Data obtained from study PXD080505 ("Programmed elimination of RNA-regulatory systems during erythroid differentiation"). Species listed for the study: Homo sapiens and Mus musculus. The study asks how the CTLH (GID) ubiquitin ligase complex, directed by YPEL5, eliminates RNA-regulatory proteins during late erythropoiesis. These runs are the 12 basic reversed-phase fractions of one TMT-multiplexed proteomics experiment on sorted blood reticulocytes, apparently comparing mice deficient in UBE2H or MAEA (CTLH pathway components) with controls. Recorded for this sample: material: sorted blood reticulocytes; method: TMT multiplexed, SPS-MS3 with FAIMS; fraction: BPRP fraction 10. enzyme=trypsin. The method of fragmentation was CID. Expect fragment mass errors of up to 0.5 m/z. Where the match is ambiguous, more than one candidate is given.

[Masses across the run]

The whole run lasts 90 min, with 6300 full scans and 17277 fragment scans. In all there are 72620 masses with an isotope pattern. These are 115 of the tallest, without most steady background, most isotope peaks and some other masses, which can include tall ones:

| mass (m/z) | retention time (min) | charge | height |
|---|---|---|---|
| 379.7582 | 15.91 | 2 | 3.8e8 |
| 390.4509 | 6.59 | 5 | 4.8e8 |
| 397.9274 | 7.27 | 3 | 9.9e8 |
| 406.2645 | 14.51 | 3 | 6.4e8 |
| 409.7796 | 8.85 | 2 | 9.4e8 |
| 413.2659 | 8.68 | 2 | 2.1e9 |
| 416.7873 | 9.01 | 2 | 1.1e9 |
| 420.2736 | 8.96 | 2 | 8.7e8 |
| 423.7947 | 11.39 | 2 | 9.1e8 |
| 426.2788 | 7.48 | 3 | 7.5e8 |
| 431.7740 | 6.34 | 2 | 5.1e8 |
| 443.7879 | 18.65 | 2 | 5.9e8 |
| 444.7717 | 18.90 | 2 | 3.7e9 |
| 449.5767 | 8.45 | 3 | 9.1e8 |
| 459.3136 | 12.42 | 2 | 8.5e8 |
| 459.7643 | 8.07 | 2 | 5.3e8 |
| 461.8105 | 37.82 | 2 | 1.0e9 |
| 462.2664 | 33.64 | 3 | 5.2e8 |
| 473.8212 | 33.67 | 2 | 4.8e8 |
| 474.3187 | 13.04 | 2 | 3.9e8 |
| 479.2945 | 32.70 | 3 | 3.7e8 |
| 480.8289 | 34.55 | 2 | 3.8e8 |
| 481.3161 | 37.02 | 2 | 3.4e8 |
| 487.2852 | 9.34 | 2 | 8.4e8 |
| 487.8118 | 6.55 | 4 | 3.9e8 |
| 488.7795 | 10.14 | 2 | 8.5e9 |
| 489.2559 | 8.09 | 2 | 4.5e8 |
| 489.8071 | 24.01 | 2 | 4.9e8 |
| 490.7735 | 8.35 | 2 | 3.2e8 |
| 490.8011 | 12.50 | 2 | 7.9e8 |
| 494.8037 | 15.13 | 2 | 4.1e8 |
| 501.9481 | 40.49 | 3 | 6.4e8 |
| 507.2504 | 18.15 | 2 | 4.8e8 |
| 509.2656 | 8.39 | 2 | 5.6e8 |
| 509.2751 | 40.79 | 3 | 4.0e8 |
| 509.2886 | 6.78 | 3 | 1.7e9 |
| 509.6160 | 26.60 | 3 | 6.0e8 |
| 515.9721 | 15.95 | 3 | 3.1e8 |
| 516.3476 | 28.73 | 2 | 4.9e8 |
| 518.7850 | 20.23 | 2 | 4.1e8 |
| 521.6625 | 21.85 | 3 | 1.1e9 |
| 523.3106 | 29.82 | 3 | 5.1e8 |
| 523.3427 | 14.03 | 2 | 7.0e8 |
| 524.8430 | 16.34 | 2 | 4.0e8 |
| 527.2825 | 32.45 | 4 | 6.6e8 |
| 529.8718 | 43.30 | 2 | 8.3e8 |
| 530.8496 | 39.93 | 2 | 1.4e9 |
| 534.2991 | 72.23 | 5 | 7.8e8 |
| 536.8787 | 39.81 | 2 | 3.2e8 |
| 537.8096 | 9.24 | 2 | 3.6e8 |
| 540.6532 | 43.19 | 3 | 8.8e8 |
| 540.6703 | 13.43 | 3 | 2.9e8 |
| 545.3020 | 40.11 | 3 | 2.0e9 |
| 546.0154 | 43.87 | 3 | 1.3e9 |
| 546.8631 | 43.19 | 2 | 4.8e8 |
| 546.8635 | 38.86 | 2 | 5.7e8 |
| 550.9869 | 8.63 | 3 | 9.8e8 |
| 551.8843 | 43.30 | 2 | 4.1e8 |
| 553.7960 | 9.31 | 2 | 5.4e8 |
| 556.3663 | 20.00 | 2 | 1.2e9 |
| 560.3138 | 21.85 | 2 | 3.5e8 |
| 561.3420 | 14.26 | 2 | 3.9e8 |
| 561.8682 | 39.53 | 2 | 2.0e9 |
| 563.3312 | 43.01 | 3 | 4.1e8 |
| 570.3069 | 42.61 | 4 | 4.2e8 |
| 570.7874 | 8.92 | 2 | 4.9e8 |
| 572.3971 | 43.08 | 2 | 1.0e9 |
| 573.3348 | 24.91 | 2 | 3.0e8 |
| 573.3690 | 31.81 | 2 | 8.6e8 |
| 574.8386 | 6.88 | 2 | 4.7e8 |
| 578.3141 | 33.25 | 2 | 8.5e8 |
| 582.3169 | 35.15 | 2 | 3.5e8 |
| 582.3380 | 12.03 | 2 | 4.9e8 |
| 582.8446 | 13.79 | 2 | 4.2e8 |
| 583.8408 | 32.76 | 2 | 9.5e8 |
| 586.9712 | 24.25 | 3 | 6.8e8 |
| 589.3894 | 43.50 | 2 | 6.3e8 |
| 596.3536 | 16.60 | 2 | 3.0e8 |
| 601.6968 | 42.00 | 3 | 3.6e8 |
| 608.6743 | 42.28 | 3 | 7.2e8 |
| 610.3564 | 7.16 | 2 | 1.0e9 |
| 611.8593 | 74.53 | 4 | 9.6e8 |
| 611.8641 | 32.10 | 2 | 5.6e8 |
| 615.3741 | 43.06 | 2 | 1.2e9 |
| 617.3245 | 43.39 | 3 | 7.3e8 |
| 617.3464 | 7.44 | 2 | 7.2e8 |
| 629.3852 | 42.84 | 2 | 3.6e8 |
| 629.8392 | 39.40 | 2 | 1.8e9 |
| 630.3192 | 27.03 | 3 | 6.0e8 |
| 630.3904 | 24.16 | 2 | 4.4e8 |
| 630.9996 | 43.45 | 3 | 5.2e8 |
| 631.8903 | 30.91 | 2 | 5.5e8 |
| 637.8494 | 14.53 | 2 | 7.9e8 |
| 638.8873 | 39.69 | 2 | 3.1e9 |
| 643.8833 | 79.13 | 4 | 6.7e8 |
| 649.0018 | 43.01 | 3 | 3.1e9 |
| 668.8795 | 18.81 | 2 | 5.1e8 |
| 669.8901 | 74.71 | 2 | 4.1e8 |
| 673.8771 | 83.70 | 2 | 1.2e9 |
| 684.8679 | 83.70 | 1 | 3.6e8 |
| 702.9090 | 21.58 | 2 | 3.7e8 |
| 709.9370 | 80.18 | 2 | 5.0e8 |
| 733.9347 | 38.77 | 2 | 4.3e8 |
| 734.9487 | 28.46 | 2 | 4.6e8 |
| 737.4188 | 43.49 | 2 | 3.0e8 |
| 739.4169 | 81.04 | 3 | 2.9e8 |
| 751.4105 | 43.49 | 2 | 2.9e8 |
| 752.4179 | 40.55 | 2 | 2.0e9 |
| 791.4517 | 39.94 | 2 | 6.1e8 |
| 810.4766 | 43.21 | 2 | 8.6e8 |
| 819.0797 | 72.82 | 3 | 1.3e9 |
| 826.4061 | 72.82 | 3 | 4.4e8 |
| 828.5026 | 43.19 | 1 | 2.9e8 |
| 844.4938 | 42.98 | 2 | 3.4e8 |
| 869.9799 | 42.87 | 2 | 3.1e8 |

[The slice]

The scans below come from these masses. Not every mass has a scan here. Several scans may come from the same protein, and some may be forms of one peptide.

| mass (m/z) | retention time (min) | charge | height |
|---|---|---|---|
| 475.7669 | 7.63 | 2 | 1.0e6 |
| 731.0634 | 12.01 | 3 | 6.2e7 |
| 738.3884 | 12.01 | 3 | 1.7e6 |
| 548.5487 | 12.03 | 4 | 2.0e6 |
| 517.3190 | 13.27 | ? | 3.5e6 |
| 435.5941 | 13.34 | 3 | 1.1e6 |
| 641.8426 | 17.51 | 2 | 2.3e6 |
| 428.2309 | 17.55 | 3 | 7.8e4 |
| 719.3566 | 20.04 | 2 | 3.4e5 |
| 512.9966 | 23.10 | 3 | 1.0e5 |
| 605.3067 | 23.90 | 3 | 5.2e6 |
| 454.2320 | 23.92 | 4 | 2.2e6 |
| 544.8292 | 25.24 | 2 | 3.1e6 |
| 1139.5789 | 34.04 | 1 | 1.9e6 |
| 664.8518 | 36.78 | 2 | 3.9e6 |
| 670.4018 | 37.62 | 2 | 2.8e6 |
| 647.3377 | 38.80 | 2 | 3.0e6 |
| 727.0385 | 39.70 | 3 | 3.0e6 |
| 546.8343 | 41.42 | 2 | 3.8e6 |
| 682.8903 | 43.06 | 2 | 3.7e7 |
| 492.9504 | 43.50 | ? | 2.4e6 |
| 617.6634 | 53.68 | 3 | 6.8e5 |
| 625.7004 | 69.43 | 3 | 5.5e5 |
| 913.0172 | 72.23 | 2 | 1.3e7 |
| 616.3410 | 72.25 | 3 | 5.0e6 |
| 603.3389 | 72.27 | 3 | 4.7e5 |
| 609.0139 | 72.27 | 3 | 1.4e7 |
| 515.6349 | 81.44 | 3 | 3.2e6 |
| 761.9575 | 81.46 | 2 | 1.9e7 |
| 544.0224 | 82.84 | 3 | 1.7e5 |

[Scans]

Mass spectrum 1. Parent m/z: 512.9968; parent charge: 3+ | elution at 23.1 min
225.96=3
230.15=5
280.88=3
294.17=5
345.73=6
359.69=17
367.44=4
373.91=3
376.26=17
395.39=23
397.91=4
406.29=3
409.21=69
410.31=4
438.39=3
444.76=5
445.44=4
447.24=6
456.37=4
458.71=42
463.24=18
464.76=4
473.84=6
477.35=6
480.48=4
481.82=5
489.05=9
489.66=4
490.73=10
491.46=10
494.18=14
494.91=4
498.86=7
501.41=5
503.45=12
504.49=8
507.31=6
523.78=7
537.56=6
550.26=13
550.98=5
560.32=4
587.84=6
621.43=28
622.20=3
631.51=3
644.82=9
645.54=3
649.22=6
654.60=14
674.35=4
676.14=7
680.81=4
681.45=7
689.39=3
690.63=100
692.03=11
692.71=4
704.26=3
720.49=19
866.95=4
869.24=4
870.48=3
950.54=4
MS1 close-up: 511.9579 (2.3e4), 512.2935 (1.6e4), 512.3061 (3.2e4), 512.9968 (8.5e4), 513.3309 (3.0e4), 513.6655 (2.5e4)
Best match: [TMT6plex]-K[TMT6plex]MVVASSK[TMT6plex] - 99%
From: C-1-tetrahydrofolate synthase, cytoplasmic (MTHFD1, P11586, Homo sapiens)
Annotation: y1+ 376.26; y2+ 463.24; y3+ 550.26; y4+ 621.43; y5+ 720.49; y7+ 950.54; b2++ 359.69; b3++ 409.21; b4++ 458.71; b5++ 494.18; a2+ 690.63

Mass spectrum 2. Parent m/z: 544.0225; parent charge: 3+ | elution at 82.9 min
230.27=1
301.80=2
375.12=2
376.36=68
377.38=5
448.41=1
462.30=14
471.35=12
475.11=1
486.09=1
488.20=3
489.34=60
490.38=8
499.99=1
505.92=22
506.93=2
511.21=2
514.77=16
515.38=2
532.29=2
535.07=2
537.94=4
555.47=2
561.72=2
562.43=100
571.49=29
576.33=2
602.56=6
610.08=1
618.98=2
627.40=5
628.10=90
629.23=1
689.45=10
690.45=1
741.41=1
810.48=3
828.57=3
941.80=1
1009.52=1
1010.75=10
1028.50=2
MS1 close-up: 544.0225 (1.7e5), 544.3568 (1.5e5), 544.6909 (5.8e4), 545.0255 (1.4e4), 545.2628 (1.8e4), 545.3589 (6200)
Best match: [TMT6plex]-ILVADSLSLLK[TMT6plex] - 99%
From: Vacuolar protein sorting-associated protein 41 homolog (Vps41, Q5KU39)
Annotation: y1+ 376.36; y2+ 489.34; y3+ 602.56; y4+ 689.45; b6+ 828.57; b8++ 514.77; b9++ 571.49; b10++ 628.10; b6-H2O+ 810.48; b7-H2O++ 462.30; b8-H2O+ 1010.75; b8-H2O++ 505.92; b9-H2O++ 562.43; b7++ or y2-H2O+ 471.35; y1+ iso1 377.38; y2+ iso1 490.38; y4+ iso1 690.45

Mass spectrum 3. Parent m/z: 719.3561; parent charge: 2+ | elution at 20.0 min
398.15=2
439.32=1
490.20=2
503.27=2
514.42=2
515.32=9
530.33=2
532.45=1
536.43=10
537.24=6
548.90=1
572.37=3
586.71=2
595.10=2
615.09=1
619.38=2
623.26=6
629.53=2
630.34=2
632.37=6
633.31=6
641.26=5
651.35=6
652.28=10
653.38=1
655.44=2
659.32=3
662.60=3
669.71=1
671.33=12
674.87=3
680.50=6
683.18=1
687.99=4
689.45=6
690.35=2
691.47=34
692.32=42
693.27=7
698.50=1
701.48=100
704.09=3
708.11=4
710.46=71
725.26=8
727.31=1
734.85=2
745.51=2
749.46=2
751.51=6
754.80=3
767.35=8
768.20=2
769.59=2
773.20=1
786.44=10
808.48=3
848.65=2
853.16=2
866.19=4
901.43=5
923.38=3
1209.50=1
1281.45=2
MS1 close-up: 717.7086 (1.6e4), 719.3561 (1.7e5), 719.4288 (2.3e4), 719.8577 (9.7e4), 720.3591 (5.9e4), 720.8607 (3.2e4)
Best match: none found

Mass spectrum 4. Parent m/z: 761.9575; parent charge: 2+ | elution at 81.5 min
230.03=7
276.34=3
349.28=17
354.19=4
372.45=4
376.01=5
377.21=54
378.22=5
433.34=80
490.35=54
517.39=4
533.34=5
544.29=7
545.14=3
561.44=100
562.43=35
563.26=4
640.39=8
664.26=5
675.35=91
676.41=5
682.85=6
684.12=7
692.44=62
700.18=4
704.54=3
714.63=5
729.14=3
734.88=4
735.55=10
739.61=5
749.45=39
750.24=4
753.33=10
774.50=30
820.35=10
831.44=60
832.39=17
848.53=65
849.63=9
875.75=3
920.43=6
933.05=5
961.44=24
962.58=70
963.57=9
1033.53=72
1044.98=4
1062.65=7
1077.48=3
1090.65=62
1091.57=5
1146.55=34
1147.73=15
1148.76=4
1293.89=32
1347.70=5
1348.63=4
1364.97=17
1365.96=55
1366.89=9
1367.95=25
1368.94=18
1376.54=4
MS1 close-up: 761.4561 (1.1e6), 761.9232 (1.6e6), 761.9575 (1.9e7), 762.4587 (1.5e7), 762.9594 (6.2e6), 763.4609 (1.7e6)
Best match: [TMT6plex]-FLAMGVLEGK[TMT6plex] - 99%
From: Ubiquitin carboxyl-terminal hydrolase 25 (Usp25, P57080)
Annotation: y2+ 433.34; y4+ 675.35; y5+ 774.50; y6+ 831.44; y7+ 962.58; y8+ 1033.53; y8++ 517.39; y9+ 1146.55; b1+ 377.21; b2+ 490.35; b3+ 561.44; b4+ 692.44; b5+ 749.45; b6+ 848.53; b7+ 961.44; b8+ 1090.65; a1+ 349.28; a3+ 533.34; a8+ 1062.65; precursor-H2O++ 753.33; b1+ iso1 378.22; y4+ iso1 676.41; y6+ iso1 832.39; b6+ iso1 849.63; y7+ iso1 963.57; b8+ iso1 1091.57

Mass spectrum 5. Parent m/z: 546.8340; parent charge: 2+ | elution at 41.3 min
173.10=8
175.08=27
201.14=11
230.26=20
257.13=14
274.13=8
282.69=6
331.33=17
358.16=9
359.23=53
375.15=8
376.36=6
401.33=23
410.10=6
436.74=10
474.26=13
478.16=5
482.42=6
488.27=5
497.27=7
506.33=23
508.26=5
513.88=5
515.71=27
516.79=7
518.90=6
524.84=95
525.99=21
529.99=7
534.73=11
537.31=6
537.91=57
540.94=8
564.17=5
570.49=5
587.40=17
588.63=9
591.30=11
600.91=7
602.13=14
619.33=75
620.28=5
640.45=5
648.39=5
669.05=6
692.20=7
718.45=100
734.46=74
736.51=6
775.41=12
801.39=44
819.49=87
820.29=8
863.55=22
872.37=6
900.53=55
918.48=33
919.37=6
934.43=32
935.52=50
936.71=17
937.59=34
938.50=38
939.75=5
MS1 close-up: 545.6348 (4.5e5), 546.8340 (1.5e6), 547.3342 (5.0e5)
Best match: [TMT6plex]-EFLVTVR - 99%
From: Autophagy-related protein 2 homolog A (Atg2a, Q6P4T0)
Annotation: y1+ 175.08; y2+ 274.13; y3+ 375.15; y4+ 474.26; y5+ 587.40; y6+ 734.46; b1+ 359.23; b2+ 506.33; b3+ 619.33; b4+ 718.45; b5+ 819.49; b6+ 918.48; y2-NH3+ 257.13; y3-NH3+ 358.16; b2-H2O+ 488.27; b6-H2O+ 900.53; a1+ 331.33; a3+ 591.30; precursor-H2O++ 537.91; b3+ iso1 620.28; b5+ iso1 820.29; b6+ iso1 919.37

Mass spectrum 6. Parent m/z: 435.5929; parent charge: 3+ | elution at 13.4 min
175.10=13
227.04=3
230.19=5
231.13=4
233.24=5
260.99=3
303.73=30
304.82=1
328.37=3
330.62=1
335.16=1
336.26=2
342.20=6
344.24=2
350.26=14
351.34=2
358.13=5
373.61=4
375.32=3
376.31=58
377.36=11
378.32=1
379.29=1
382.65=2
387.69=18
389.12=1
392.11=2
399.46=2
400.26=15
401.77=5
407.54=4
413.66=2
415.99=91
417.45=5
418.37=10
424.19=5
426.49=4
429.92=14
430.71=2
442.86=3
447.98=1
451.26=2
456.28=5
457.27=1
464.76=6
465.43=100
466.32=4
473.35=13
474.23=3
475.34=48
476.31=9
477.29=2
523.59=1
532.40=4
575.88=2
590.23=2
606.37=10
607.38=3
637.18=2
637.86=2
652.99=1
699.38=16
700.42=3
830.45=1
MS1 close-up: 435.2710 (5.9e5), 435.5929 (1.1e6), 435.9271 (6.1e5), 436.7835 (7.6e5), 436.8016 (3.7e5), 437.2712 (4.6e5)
Best match: [TMT6plex]-KDPEMVK[TMT6plex] - 50% / K[TMT6plex]DPEMVK[TMT6plex] - 30%
From: Alanine--tRNA ligase, cytoplasmic (Aars1, Q8BGQ7), if the peptide is right
Annotation for the leading candidate: y1+ 376.31; y2+ 475.34; y3+ 606.37; y3++ 303.73; b2+ 473.35; b4+ 699.38; b4++ 350.26; b5+ 830.45; b5++ 415.99; b6++ 465.43; precursor-H2O+++ 429.92; y1+ iso1 377.36; y2+ iso1 476.31; y3+ iso1 607.38; b4+ iso1 700.42

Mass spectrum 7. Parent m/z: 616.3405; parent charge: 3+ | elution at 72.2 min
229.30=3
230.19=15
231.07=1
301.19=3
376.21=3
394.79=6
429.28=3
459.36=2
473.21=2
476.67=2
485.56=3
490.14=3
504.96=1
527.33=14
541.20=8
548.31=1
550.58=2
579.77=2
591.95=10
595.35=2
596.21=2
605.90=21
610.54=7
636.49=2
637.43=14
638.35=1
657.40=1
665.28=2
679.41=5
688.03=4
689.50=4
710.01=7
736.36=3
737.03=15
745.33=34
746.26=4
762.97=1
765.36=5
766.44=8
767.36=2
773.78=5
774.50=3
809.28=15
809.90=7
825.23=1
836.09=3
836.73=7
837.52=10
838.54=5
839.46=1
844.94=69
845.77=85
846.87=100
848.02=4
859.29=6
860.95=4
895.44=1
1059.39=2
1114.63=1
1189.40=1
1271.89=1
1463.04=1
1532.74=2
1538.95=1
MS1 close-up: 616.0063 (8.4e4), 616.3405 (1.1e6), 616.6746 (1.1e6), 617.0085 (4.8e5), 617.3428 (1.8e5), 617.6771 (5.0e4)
Best match: [TMT6plex]-AQFLIQEEFNK[TMT6plex] plus a sodium ion in place of a proton (+21.982 Da), site not determined - 40%
From: Ubiquitin carboxyl-terminal hydrolase 25 (Usp25, P57080), if the peptide is right
Annotation: y1+ 376.21; y2+ 490.14; y3+ 637.43; y4+ 766.44; y5++ 459.36; y9++ 710.01; y10++ 773.78; b1+ 301.19; b2+ 429.28; b4+ 689.50; b8++ 605.90; b9++ 679.41; b10++ 736.36; y2-NH3+ 473.21; precursor-H2O+++ 610.54; y3+ iso1 638.35; y4+ iso1 767.36

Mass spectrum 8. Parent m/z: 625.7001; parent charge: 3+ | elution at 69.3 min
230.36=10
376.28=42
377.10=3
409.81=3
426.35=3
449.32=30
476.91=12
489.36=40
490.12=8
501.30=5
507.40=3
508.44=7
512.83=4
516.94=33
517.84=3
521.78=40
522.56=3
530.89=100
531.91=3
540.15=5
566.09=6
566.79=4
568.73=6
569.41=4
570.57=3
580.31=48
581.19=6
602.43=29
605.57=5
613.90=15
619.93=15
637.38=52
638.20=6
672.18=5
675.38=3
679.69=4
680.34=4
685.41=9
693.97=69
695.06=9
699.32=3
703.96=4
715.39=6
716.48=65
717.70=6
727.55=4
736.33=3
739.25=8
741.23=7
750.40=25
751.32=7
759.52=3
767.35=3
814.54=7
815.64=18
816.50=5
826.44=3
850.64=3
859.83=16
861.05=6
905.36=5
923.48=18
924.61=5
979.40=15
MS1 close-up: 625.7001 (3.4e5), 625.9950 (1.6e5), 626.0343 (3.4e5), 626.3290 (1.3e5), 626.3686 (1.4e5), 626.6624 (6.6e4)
Best match: [TMT6plex]-FFQSPSHVNLLK[TMT6plex] - 99%
From: Ectopic P granules protein 5 homolog (Epg5, Q80TA9)
Annotation: y1+ 376.28; y2+ 489.36; y3+ 602.43; y4+ 716.48; y5+ 815.64; y6++ 476.91; b4+ 739.25; b6+ 923.48; b7++ 530.89; b8++ 580.31; b9++ 637.38; b10++ 693.97; b7-H2O++ 521.78; b11++ or y11++ 750.40; precursor-H2O+++ 619.93; y5+ iso1 816.50; b6+ iso1 924.61

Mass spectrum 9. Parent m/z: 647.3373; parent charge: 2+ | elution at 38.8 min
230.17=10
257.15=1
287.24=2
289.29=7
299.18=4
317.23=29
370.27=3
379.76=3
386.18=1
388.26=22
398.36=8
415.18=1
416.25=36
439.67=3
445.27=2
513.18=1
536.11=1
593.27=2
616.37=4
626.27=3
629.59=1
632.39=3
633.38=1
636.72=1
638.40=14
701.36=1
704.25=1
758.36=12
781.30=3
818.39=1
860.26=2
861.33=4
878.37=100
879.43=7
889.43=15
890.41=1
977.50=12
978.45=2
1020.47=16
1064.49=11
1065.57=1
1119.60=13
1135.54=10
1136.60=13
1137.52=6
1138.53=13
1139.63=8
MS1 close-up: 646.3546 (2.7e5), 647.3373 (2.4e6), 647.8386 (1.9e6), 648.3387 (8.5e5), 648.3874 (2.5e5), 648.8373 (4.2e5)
Best match: [TMT6plex]-SVPMGGMMVR - 99%
From: Proteasome subunit beta type-6 (Psmb6, Q60692)
Annotation: y7+ 781.30; y8+ 878.37; y8++ 439.67; y9+ 977.50; b1+ 317.23; b2+ 416.25; b5+ 701.36; b6+ 758.36; b7+ 889.43; b8+ 1020.47; b9+ 1119.60; y8-NH3+ 861.33; b2-H2O+ 398.36; b4-H2O+ 626.27; a1+ 289.29; a2+ 388.26; a4+ 616.37; precursor-H2O++ 638.40; y8+ iso1 879.43; b7+ iso1 890.41; y9+ iso1 978.45

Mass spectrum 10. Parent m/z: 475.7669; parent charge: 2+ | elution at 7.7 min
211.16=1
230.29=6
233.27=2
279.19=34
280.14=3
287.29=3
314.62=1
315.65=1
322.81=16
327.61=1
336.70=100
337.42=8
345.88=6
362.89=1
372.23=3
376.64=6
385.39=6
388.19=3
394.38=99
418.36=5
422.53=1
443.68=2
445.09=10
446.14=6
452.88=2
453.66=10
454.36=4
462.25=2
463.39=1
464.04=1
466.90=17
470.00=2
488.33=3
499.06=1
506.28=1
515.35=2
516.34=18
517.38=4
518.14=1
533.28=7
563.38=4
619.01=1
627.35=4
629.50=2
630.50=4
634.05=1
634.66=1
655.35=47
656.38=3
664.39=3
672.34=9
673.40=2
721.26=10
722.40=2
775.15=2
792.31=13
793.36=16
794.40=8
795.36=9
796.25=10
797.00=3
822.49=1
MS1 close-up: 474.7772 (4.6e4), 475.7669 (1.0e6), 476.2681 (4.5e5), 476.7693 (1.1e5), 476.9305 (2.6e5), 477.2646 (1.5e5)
Best match: [TMT6plex]-GTGARPY - 98%
From: Alanine--tRNA ligase, cytoplasmic (Aars1, Q8BGQ7)
Annotation: y2+ 279.19; y5+ 563.38; y6+ 664.39; b1+ 287.29; b2+ 388.19; b3+ 445.09; b4+ 516.34; b5+ 672.34; b5++ 336.70; b5-NH3+ 655.35; precursor-H2O++ 466.90; b4+ iso1 517.38; b5-NH3+ iso1 656.38; b5+ iso1 673.40

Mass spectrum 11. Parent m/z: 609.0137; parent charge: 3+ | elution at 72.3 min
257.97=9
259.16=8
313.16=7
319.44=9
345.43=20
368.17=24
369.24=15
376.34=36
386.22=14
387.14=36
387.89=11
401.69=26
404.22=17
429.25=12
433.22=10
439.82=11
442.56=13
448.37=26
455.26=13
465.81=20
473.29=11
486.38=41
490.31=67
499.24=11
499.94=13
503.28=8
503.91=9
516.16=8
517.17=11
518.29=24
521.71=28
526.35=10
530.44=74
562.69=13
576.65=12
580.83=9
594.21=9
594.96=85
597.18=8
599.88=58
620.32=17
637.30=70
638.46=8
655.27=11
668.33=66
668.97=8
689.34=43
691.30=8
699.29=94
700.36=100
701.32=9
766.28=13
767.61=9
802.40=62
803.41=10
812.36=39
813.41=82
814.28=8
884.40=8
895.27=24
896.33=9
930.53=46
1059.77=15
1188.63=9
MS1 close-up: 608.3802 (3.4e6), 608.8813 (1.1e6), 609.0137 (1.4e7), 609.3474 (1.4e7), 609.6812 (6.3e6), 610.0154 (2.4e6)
Best match: [TMT6plex]-AQFLIQEEFNK[TMT6plex] - 99%
From: Ubiquitin carboxyl-terminal hydrolase 25 (Usp25, P57080)
Annotation: y1+ 376.34; y2+ 490.31; y3+ 637.30; y4+ 766.28; y5+ 895.27; y5++ 448.37; y9++ 699.29; b2+ 429.25; b4+ 689.34; b5+ 802.40; b5++ 401.69; b6+ 930.53; b6++ 465.81; b7++ 530.44; b8+ 1188.63; b8++ 594.96; b9++ 668.33; y3-NH3+ 620.32; y6-H2O++ 503.28; y3+ iso1 638.46; b5+ iso1 803.41; y5+ iso1 896.33

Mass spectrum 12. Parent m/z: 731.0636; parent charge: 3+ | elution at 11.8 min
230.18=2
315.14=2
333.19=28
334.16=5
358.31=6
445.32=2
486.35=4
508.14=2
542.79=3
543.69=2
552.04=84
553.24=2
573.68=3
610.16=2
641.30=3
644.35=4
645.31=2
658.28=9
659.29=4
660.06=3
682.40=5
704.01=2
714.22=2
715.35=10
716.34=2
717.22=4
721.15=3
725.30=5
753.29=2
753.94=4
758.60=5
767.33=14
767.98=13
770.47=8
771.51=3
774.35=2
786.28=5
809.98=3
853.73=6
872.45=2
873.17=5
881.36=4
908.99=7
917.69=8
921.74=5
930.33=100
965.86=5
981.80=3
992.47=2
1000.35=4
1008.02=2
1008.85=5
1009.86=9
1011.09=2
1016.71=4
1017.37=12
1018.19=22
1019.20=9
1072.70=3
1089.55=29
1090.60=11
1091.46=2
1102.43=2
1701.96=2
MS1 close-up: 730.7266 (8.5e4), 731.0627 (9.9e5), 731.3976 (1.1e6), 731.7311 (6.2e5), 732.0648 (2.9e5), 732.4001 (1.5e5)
Best match: [TMT6plex]-QQSAAASTDSK[TMT6plex]PIDASR - 99%
From: Aminoacyl tRNA synthase complex-interacting multifunctional protein 1 (Aimp1, P31230)
Annotation: y3+ 333.19; y6+ 658.28; y8++ 552.04; y14++ 809.98; y16++ 917.69; b1+ 358.31; b2+ 486.35; b4+ 644.35; b5+ 715.35; b6+ 786.28; b9+ 1089.55; b11++ 767.33; b14++ 930.33; y3-H2O+ 315.14; y6-NH3+ 641.30; y8-H2O++ 542.79; y6+ iso1 659.29; b5+ iso1 716.34; b9+ iso1 1090.60

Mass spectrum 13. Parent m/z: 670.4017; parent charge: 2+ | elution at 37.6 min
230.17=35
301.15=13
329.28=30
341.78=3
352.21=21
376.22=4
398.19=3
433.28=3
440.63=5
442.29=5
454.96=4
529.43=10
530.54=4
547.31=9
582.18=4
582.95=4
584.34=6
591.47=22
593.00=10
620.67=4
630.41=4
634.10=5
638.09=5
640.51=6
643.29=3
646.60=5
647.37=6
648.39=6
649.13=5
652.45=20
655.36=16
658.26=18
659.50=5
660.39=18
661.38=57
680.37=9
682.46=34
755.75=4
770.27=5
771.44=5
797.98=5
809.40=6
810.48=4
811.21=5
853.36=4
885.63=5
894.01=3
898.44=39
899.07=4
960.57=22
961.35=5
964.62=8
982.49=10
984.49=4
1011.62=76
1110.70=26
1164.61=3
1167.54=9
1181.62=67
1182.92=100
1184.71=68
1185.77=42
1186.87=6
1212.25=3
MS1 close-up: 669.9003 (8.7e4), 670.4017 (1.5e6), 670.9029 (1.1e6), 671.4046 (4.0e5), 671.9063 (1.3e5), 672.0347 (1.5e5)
Best match: unidentified

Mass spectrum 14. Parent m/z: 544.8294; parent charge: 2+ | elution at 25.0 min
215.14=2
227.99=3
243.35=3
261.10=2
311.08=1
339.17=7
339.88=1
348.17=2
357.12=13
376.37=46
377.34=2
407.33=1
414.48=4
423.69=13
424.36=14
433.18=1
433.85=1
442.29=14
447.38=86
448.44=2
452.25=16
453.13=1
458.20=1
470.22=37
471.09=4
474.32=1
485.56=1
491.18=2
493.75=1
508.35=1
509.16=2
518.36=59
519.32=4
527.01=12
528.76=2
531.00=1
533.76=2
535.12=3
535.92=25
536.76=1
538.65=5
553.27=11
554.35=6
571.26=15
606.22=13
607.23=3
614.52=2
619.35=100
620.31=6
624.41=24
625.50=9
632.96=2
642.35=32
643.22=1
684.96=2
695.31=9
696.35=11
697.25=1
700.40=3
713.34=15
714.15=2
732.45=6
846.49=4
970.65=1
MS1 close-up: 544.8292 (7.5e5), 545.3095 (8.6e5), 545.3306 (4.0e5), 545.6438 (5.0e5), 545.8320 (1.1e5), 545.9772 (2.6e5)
Best match: ELNITAAK[TMT6plex] - 99%
From: Small ribosomal subunit protein eS7 (Rps7, P62082)
Annotation: y1+ 376.37; y2+ 447.38; y3+ 518.36; y4+ 619.35; y5+ 732.45; y6+ 846.49; y6++ 423.69; b3+ 357.12; b4+ 470.22; b5+ 571.26; b6+ 642.35; b7+ 713.34; b3-H2O+ 339.17; b4-H2O+ 452.25; b5-H2O+ 553.27; b6-H2O+ 624.41; b7-H2O+ 695.31; b7-NH3+ 696.35; precursor-H2O++ 535.92; y1+ iso1 377.34; y2+ iso1 448.44; b4+ iso1 471.09; y3+ iso1 519.32; y4+ iso1 620.31; b6-H2O+ iso1 625.50; b6+ iso1 643.22; b7-NH3+ iso1 697.25; b7+ iso1 714.15

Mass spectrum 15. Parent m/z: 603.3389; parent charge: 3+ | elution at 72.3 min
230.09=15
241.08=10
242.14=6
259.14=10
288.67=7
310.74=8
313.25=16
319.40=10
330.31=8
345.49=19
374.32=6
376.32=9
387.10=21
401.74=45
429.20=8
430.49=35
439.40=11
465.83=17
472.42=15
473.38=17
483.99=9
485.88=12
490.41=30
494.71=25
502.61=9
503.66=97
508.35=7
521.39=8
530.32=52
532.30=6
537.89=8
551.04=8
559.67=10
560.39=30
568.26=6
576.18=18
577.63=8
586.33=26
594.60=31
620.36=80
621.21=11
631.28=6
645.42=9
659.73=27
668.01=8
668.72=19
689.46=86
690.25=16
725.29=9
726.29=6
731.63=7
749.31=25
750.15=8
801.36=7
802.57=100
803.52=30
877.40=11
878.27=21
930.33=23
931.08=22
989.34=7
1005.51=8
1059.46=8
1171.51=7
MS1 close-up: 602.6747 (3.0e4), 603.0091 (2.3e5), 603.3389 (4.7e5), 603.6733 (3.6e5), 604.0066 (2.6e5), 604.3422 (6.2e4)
Best match: no reliable match

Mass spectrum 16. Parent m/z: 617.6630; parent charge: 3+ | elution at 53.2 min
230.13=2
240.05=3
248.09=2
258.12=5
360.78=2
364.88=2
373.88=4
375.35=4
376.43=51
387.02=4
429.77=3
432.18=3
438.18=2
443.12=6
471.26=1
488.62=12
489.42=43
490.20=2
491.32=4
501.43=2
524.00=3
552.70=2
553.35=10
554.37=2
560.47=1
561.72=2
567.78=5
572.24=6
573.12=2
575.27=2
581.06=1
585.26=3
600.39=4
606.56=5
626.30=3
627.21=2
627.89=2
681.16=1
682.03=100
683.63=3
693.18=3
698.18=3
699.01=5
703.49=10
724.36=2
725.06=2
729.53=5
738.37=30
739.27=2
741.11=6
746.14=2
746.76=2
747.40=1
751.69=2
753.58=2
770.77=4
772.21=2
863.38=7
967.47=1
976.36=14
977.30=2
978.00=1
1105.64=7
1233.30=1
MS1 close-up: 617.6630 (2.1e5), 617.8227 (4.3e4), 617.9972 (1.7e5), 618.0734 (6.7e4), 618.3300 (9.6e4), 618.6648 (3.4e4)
Best match: [TMT6plex]-DQVMC[Carbamidomethyl]IEQEIK[TMT6plex] - 99%
From: Signal transducer and activator of transcription 1 (Stat1, P42225)
Annotation: y1+ 376.43; y2+ 489.42; y4++ 373.88; b3+ 572.24; b4+ 703.49; b5+ 863.38; b5++ 432.18; b6+ 976.36; b6++ 488.62; b7+ 1105.64; b7++ 553.35; b9++ 682.03; b10++ 738.37; y3-H2O+ 600.39; b3+ iso1 573.12; b6+ iso1 977.30

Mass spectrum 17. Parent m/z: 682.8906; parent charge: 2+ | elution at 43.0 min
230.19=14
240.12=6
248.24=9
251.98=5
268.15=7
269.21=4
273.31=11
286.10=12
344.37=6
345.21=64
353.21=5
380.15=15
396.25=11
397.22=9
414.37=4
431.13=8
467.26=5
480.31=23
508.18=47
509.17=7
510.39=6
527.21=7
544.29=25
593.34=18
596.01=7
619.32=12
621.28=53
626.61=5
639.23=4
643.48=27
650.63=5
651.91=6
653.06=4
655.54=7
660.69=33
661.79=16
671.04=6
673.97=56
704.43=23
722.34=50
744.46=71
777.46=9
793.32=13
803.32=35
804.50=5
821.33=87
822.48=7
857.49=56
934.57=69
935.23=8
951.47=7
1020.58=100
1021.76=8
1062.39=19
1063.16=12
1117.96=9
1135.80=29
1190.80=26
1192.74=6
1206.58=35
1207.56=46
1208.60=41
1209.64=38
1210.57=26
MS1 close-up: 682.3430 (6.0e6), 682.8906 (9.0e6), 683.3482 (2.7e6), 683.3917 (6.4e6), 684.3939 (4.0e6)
Best match: [TMT6plex]-DYLTVLQQR - 99%
From: Ubiquitin carboxyl-terminal hydrolase 25 (Usp25, P57080)
Annotation: y3+ 431.13; y4+ 544.29; y5+ 643.48; y6+ 744.46; y7+ 857.49; y8+ 1020.58; b1+ 345.21; b2+ 508.18; b3+ 621.28; b4+ 722.34; b5+ 821.33; b6+ 934.57; y2-NH3+ 286.10; y4-NH3+ 527.21; b4-H2O+ 704.43; a2+ 480.31; a3+ 593.34; precursor-H2O++ 673.97; b2+ iso1 509.17; b5+ iso1 822.48; y8+ iso1 1021.76

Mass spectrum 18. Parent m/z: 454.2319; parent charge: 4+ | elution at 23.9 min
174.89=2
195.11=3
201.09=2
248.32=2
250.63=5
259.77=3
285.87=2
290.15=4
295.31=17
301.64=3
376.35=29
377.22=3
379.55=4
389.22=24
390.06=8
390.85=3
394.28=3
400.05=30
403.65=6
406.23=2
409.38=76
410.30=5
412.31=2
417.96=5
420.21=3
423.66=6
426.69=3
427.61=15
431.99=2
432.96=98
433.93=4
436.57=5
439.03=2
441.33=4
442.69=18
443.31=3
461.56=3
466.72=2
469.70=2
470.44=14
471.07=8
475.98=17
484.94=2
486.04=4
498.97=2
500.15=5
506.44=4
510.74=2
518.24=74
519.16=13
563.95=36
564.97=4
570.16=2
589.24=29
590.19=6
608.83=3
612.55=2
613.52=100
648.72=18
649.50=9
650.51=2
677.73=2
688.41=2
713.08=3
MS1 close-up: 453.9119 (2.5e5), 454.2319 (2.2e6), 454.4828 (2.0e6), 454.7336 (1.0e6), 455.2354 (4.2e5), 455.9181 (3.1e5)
Best match: [TMT6plex]-DHASIQMNVAEVDR - 99%
From: Small ribosomal subunit protein eS21 (Rps21, Q9CQR2)
Annotation: y2+ 290.15; y3+ 389.22; y4+ 518.24; y5+ 589.24; y5++ 295.31; b8++ 563.95; b9++ 613.52; b10++ 648.72; y3+ iso1 390.06; y4+ iso1 519.16; y5+ iso1 590.19

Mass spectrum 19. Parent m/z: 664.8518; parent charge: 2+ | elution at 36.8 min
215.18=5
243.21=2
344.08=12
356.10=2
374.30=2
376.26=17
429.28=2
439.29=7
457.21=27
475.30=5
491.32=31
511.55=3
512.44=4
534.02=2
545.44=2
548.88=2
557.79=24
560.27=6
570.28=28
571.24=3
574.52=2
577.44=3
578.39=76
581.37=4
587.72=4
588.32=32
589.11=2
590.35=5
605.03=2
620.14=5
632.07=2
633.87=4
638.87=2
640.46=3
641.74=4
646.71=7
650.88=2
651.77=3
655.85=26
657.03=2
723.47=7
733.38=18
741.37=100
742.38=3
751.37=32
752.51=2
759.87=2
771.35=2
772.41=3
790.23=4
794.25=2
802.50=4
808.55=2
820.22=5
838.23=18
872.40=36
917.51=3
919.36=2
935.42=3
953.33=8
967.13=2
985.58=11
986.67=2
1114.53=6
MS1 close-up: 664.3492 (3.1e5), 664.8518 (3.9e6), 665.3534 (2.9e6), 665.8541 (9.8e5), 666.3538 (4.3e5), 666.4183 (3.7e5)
Best match: TIELMYSDK[TMT6plex] - 99%
From: Ubiquitin carboxyl-terminal hydrolase 25 (Usp25, P57080)
Annotation: y1+ 376.26; y2+ 491.32; y3+ 578.39; y4+ 741.37; y5+ 872.40; y6+ 985.58; y7+ 1114.53; y7++ 557.79; b2+ 215.18; b3+ 344.08; b4+ 457.21; b5+ 588.32; b6+ 751.37; b7+ 838.23; b8+ 953.33; b4-H2O+ 439.29; b5-H2O+ 570.28; b6-H2O+ 733.38; b8-H2O+ 935.42; precursor-H2O++ 655.85; b5-H2O+ iso1 571.24; y4+ iso1 742.38; b6+ iso1 752.51; y6+ iso1 986.67

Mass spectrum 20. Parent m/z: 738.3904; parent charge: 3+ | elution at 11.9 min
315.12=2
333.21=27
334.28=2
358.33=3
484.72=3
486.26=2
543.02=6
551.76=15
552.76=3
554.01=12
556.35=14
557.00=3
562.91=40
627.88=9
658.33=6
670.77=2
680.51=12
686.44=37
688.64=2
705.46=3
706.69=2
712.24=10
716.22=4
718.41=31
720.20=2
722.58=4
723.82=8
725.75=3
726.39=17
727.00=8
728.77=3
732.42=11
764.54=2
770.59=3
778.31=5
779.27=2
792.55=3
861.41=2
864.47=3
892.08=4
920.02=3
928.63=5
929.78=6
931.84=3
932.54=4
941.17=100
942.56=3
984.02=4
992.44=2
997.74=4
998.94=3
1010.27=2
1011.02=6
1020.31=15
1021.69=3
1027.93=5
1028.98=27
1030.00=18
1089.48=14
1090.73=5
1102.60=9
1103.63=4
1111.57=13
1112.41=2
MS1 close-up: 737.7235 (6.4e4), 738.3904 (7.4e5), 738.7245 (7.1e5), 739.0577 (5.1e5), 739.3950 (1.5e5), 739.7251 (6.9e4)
Best match: [TMT6plex]-QQSAAASTDSK[TMT6plex]PIDASR with a sodium ion in place of a proton (+21.982 Da) (unlocalised) - 40%
From: Aminoacyl tRNA synthase complex-interacting multifunctional protein 1 (Aimp1, P31230), if the peptide is right
Annotation: y3+ 333.21; y6+ 658.33; y8+ 1102.60; y8++ 551.76; y15++ 864.47; y16++ 928.63; b1+ 358.33; b2+ 486.26; b9+ 1111.57; b14++ 941.17; b16++ 1020.31; b9++ or b3-NH3+ 556.35; precursor-H2O+++ 732.42; y8+ iso1 1103.63; b9+ iso1 1112.41

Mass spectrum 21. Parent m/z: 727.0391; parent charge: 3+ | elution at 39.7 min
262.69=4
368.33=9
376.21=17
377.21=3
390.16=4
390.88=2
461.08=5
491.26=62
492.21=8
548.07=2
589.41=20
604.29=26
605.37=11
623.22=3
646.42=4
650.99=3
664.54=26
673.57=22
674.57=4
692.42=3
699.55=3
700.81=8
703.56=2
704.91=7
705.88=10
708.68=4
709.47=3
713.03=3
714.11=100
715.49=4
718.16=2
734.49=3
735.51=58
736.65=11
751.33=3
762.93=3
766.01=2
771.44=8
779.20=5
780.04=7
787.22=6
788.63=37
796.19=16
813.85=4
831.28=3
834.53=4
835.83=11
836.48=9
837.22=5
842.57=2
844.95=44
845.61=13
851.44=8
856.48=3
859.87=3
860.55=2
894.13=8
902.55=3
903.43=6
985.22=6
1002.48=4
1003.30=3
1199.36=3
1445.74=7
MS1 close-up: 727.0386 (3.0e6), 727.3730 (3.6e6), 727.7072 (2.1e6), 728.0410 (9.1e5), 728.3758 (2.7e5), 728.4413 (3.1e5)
Best match: FNQAQEGNIQNTVMLDK[TMT6plex] - 99%
From: Signal transducer and activator of transcription 1 (Stat1, P42225)
Annotation: y1+ 376.21; y2+ 491.26; y3+ 604.29; y4+ 735.51; y4++ 368.33; y5+ 834.53; y12++ 796.19; y13++ 859.87; b3+ 390.16; b4+ 461.08; b6+ 718.16; b9+ 1002.48; b12++ 673.57; b14++ 788.63; b15++ 844.95; b16++ 902.55; b12-H2O++ 664.54; b13-H2O++ 714.11; b15-H2O++ 835.83; y8++ or b5+ 589.41; y13-NH3++ or y13-H2O++ 851.44; y1+ iso1 377.21; y2+ iso1 492.21; y3+ iso1 605.37; y4+ iso1 736.65; b9+ iso1 1003.30

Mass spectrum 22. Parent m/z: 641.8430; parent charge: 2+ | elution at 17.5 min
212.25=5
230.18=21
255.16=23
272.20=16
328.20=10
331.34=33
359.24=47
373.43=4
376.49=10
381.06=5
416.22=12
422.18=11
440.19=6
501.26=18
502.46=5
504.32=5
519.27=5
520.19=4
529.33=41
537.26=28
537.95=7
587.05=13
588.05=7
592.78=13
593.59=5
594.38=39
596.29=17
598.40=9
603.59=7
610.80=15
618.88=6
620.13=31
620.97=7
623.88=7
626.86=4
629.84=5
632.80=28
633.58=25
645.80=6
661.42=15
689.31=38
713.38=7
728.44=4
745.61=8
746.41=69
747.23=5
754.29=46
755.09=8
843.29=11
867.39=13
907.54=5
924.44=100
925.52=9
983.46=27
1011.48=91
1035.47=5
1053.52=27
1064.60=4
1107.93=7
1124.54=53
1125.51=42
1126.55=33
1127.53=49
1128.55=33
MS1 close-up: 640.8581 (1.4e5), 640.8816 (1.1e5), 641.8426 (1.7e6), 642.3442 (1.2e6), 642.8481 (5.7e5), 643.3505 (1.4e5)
Best match: [TMT6plex]-EGLC[Carbamidomethyl]GPPAPR - 99%
From: PAS domain-containing serine/threonine-protein kinase (Pask, Q8CEE6)
Annotation: y2+ 272.20; y4+ 440.19; y5+ 537.26; y6+ 594.38; y7+ 754.29; y8+ 867.39; y9+ 924.44; b1+ 359.24; b2+ 416.22; b3+ 529.33; b4+ 689.31; b5+ 746.41; b6+ 843.29; b8+ 1011.48; y2-NH3+ 255.16; y4-H2O+ 422.18; y5-H2O+ 519.27; y9-NH3+ 907.54; b5-H2O+ 728.44; a1+ 331.34; a3+ 501.26; a4+ 661.42; precursor-H2O++ 632.80; b5+ iso1 747.23; y9+ iso1 925.52

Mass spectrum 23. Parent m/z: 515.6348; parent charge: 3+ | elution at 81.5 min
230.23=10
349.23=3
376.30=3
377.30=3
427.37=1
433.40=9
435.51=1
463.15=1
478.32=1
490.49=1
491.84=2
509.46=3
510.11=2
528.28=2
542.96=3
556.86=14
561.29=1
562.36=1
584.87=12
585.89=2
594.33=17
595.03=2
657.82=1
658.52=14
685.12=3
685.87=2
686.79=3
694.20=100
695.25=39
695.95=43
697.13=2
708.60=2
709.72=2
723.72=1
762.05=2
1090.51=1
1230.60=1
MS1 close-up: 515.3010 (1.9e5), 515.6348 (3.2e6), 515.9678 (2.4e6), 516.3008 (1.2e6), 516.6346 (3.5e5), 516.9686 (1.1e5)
Best match: [TMT6plex]-FLAMGVLEGK[TMT6plex] + a sodium ion in place of a proton (+21.982 Da) (site open) - 40%
From: Ubiquitin carboxyl-terminal hydrolase 25 (Usp25, P57080), if the peptide is right
Annotation: y1+ 376.30; y2+ 433.40; y8++ 528.28; y9++ 584.87; b8++ 556.86

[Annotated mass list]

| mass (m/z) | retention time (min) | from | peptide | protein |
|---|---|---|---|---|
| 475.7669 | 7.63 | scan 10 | [TMT6plex]-GTGARPY | Aars1 |
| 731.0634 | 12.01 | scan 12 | [TMT6plex]-QQSAAASTDSK[TMT6plex]PIDASR | Aimp1 |
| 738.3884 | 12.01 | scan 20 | [TMT6plex]-QQSAAASTDSK[TMT6plex]PIDASR + a sodium ion in place of a proton (+21.982 Da) (site open) (only a guess) | Aimp1, if the peptide is right |
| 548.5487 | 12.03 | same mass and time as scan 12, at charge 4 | [TMT6plex]-QQSAAASTDSK[TMT6plex]PIDASR | Aimp1 |
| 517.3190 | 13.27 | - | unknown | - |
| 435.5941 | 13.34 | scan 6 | [TMT6plex]-KDPEMVK[TMT6plex] (only a guess) | Aars1, if the peptide is right |
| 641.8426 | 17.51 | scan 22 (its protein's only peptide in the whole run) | [TMT6plex]-EGLC[Carbamidomethyl]GPPAPR | Pask (rests on one peptide) |
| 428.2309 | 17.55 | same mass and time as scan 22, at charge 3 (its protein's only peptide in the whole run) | [TMT6plex]-EGLC[Carbamidomethyl]GPPAPR | Pask (rests on one peptide) |
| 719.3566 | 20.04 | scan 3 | unknown | - |
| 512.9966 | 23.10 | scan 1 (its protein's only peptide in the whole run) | [TMT6plex]-K[TMT6plex]MVVASSK[TMT6plex] | MTHFD1 (rests on one peptide) |
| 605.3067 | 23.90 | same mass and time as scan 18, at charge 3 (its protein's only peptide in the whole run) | [TMT6plex]-DHASIQMNVAEVDR | Rps21 (rests on one peptide) |
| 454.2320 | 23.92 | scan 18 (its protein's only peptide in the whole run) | [TMT6plex]-DHASIQMNVAEVDR | Rps21 (rests on one peptide) |
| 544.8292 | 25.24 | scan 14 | ELNITAAK[TMT6plex] | Rps7 |
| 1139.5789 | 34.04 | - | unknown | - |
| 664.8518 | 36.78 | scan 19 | TIELMYSDK[TMT6plex] | Usp25 |
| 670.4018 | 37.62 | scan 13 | unknown | - |
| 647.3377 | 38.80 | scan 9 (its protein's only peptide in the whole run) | [TMT6plex]-SVPMGGMMVR | Psmb6 (rests on one peptide) |
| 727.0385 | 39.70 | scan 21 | FNQAQEGNIQNTVMLDK[TMT6plex] | Stat1 |
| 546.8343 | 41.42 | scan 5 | [TMT6plex]-EFLVTVR | Atg2a |
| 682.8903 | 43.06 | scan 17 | [TMT6plex]-DYLTVLQQR | Usp25 |
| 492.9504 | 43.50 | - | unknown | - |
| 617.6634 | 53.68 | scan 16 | [TMT6plex]-DQVMC[Carbamidomethyl]IEQEIK[TMT6plex] | Stat1 |
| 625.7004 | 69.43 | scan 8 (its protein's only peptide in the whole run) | [TMT6plex]-FFQSPSHVNLLK[TMT6plex] | Epg5 (rests on one peptide) |
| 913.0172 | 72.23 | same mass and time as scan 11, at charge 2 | [TMT6plex]-AQFLIQEEFNK[TMT6plex] | Usp25 |
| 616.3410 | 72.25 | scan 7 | [TMT6plex]-AQFLIQEEFNK[TMT6plex] + a sodium ion in place of a proton (+21.982 Da) (site open) (only a guess) | Usp25, if the peptide is right |
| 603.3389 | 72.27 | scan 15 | unknown | - |
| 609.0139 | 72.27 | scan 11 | [TMT6plex]-AQFLIQEEFNK[TMT6plex] | Usp25 |
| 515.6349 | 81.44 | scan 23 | [TMT6plex]-FLAMGVLEGK[TMT6plex] with a sodium ion in place of a proton (+21.982 Da) (unlocalised) (only a guess) | Usp25, if the peptide is right |
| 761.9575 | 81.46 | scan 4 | [TMT6plex]-FLAMGVLEGK[TMT6plex] | Usp25 |
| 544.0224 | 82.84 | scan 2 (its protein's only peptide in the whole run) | [TMT6plex]-ILVADSLSLLK[TMT6plex] | Vps41 (rests on one peptide) |

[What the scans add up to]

- Scans 4, 11, 17 and 19: 4 peptides of Ubiquitin carboxyl-terminal hydrolase 25 (Usp25, P57080). These scans cover residues 303-312, 424-432, 577-585 and 660-670 of its 1055 residues. Scans 7 and 23 may belong here too.
- Scans 16 and 21: 2 peptides of Signal transducer and activator of transcription 1 (Stat1, P42225). These scans cover residues 122-138 and 151-161 of its 749 residues.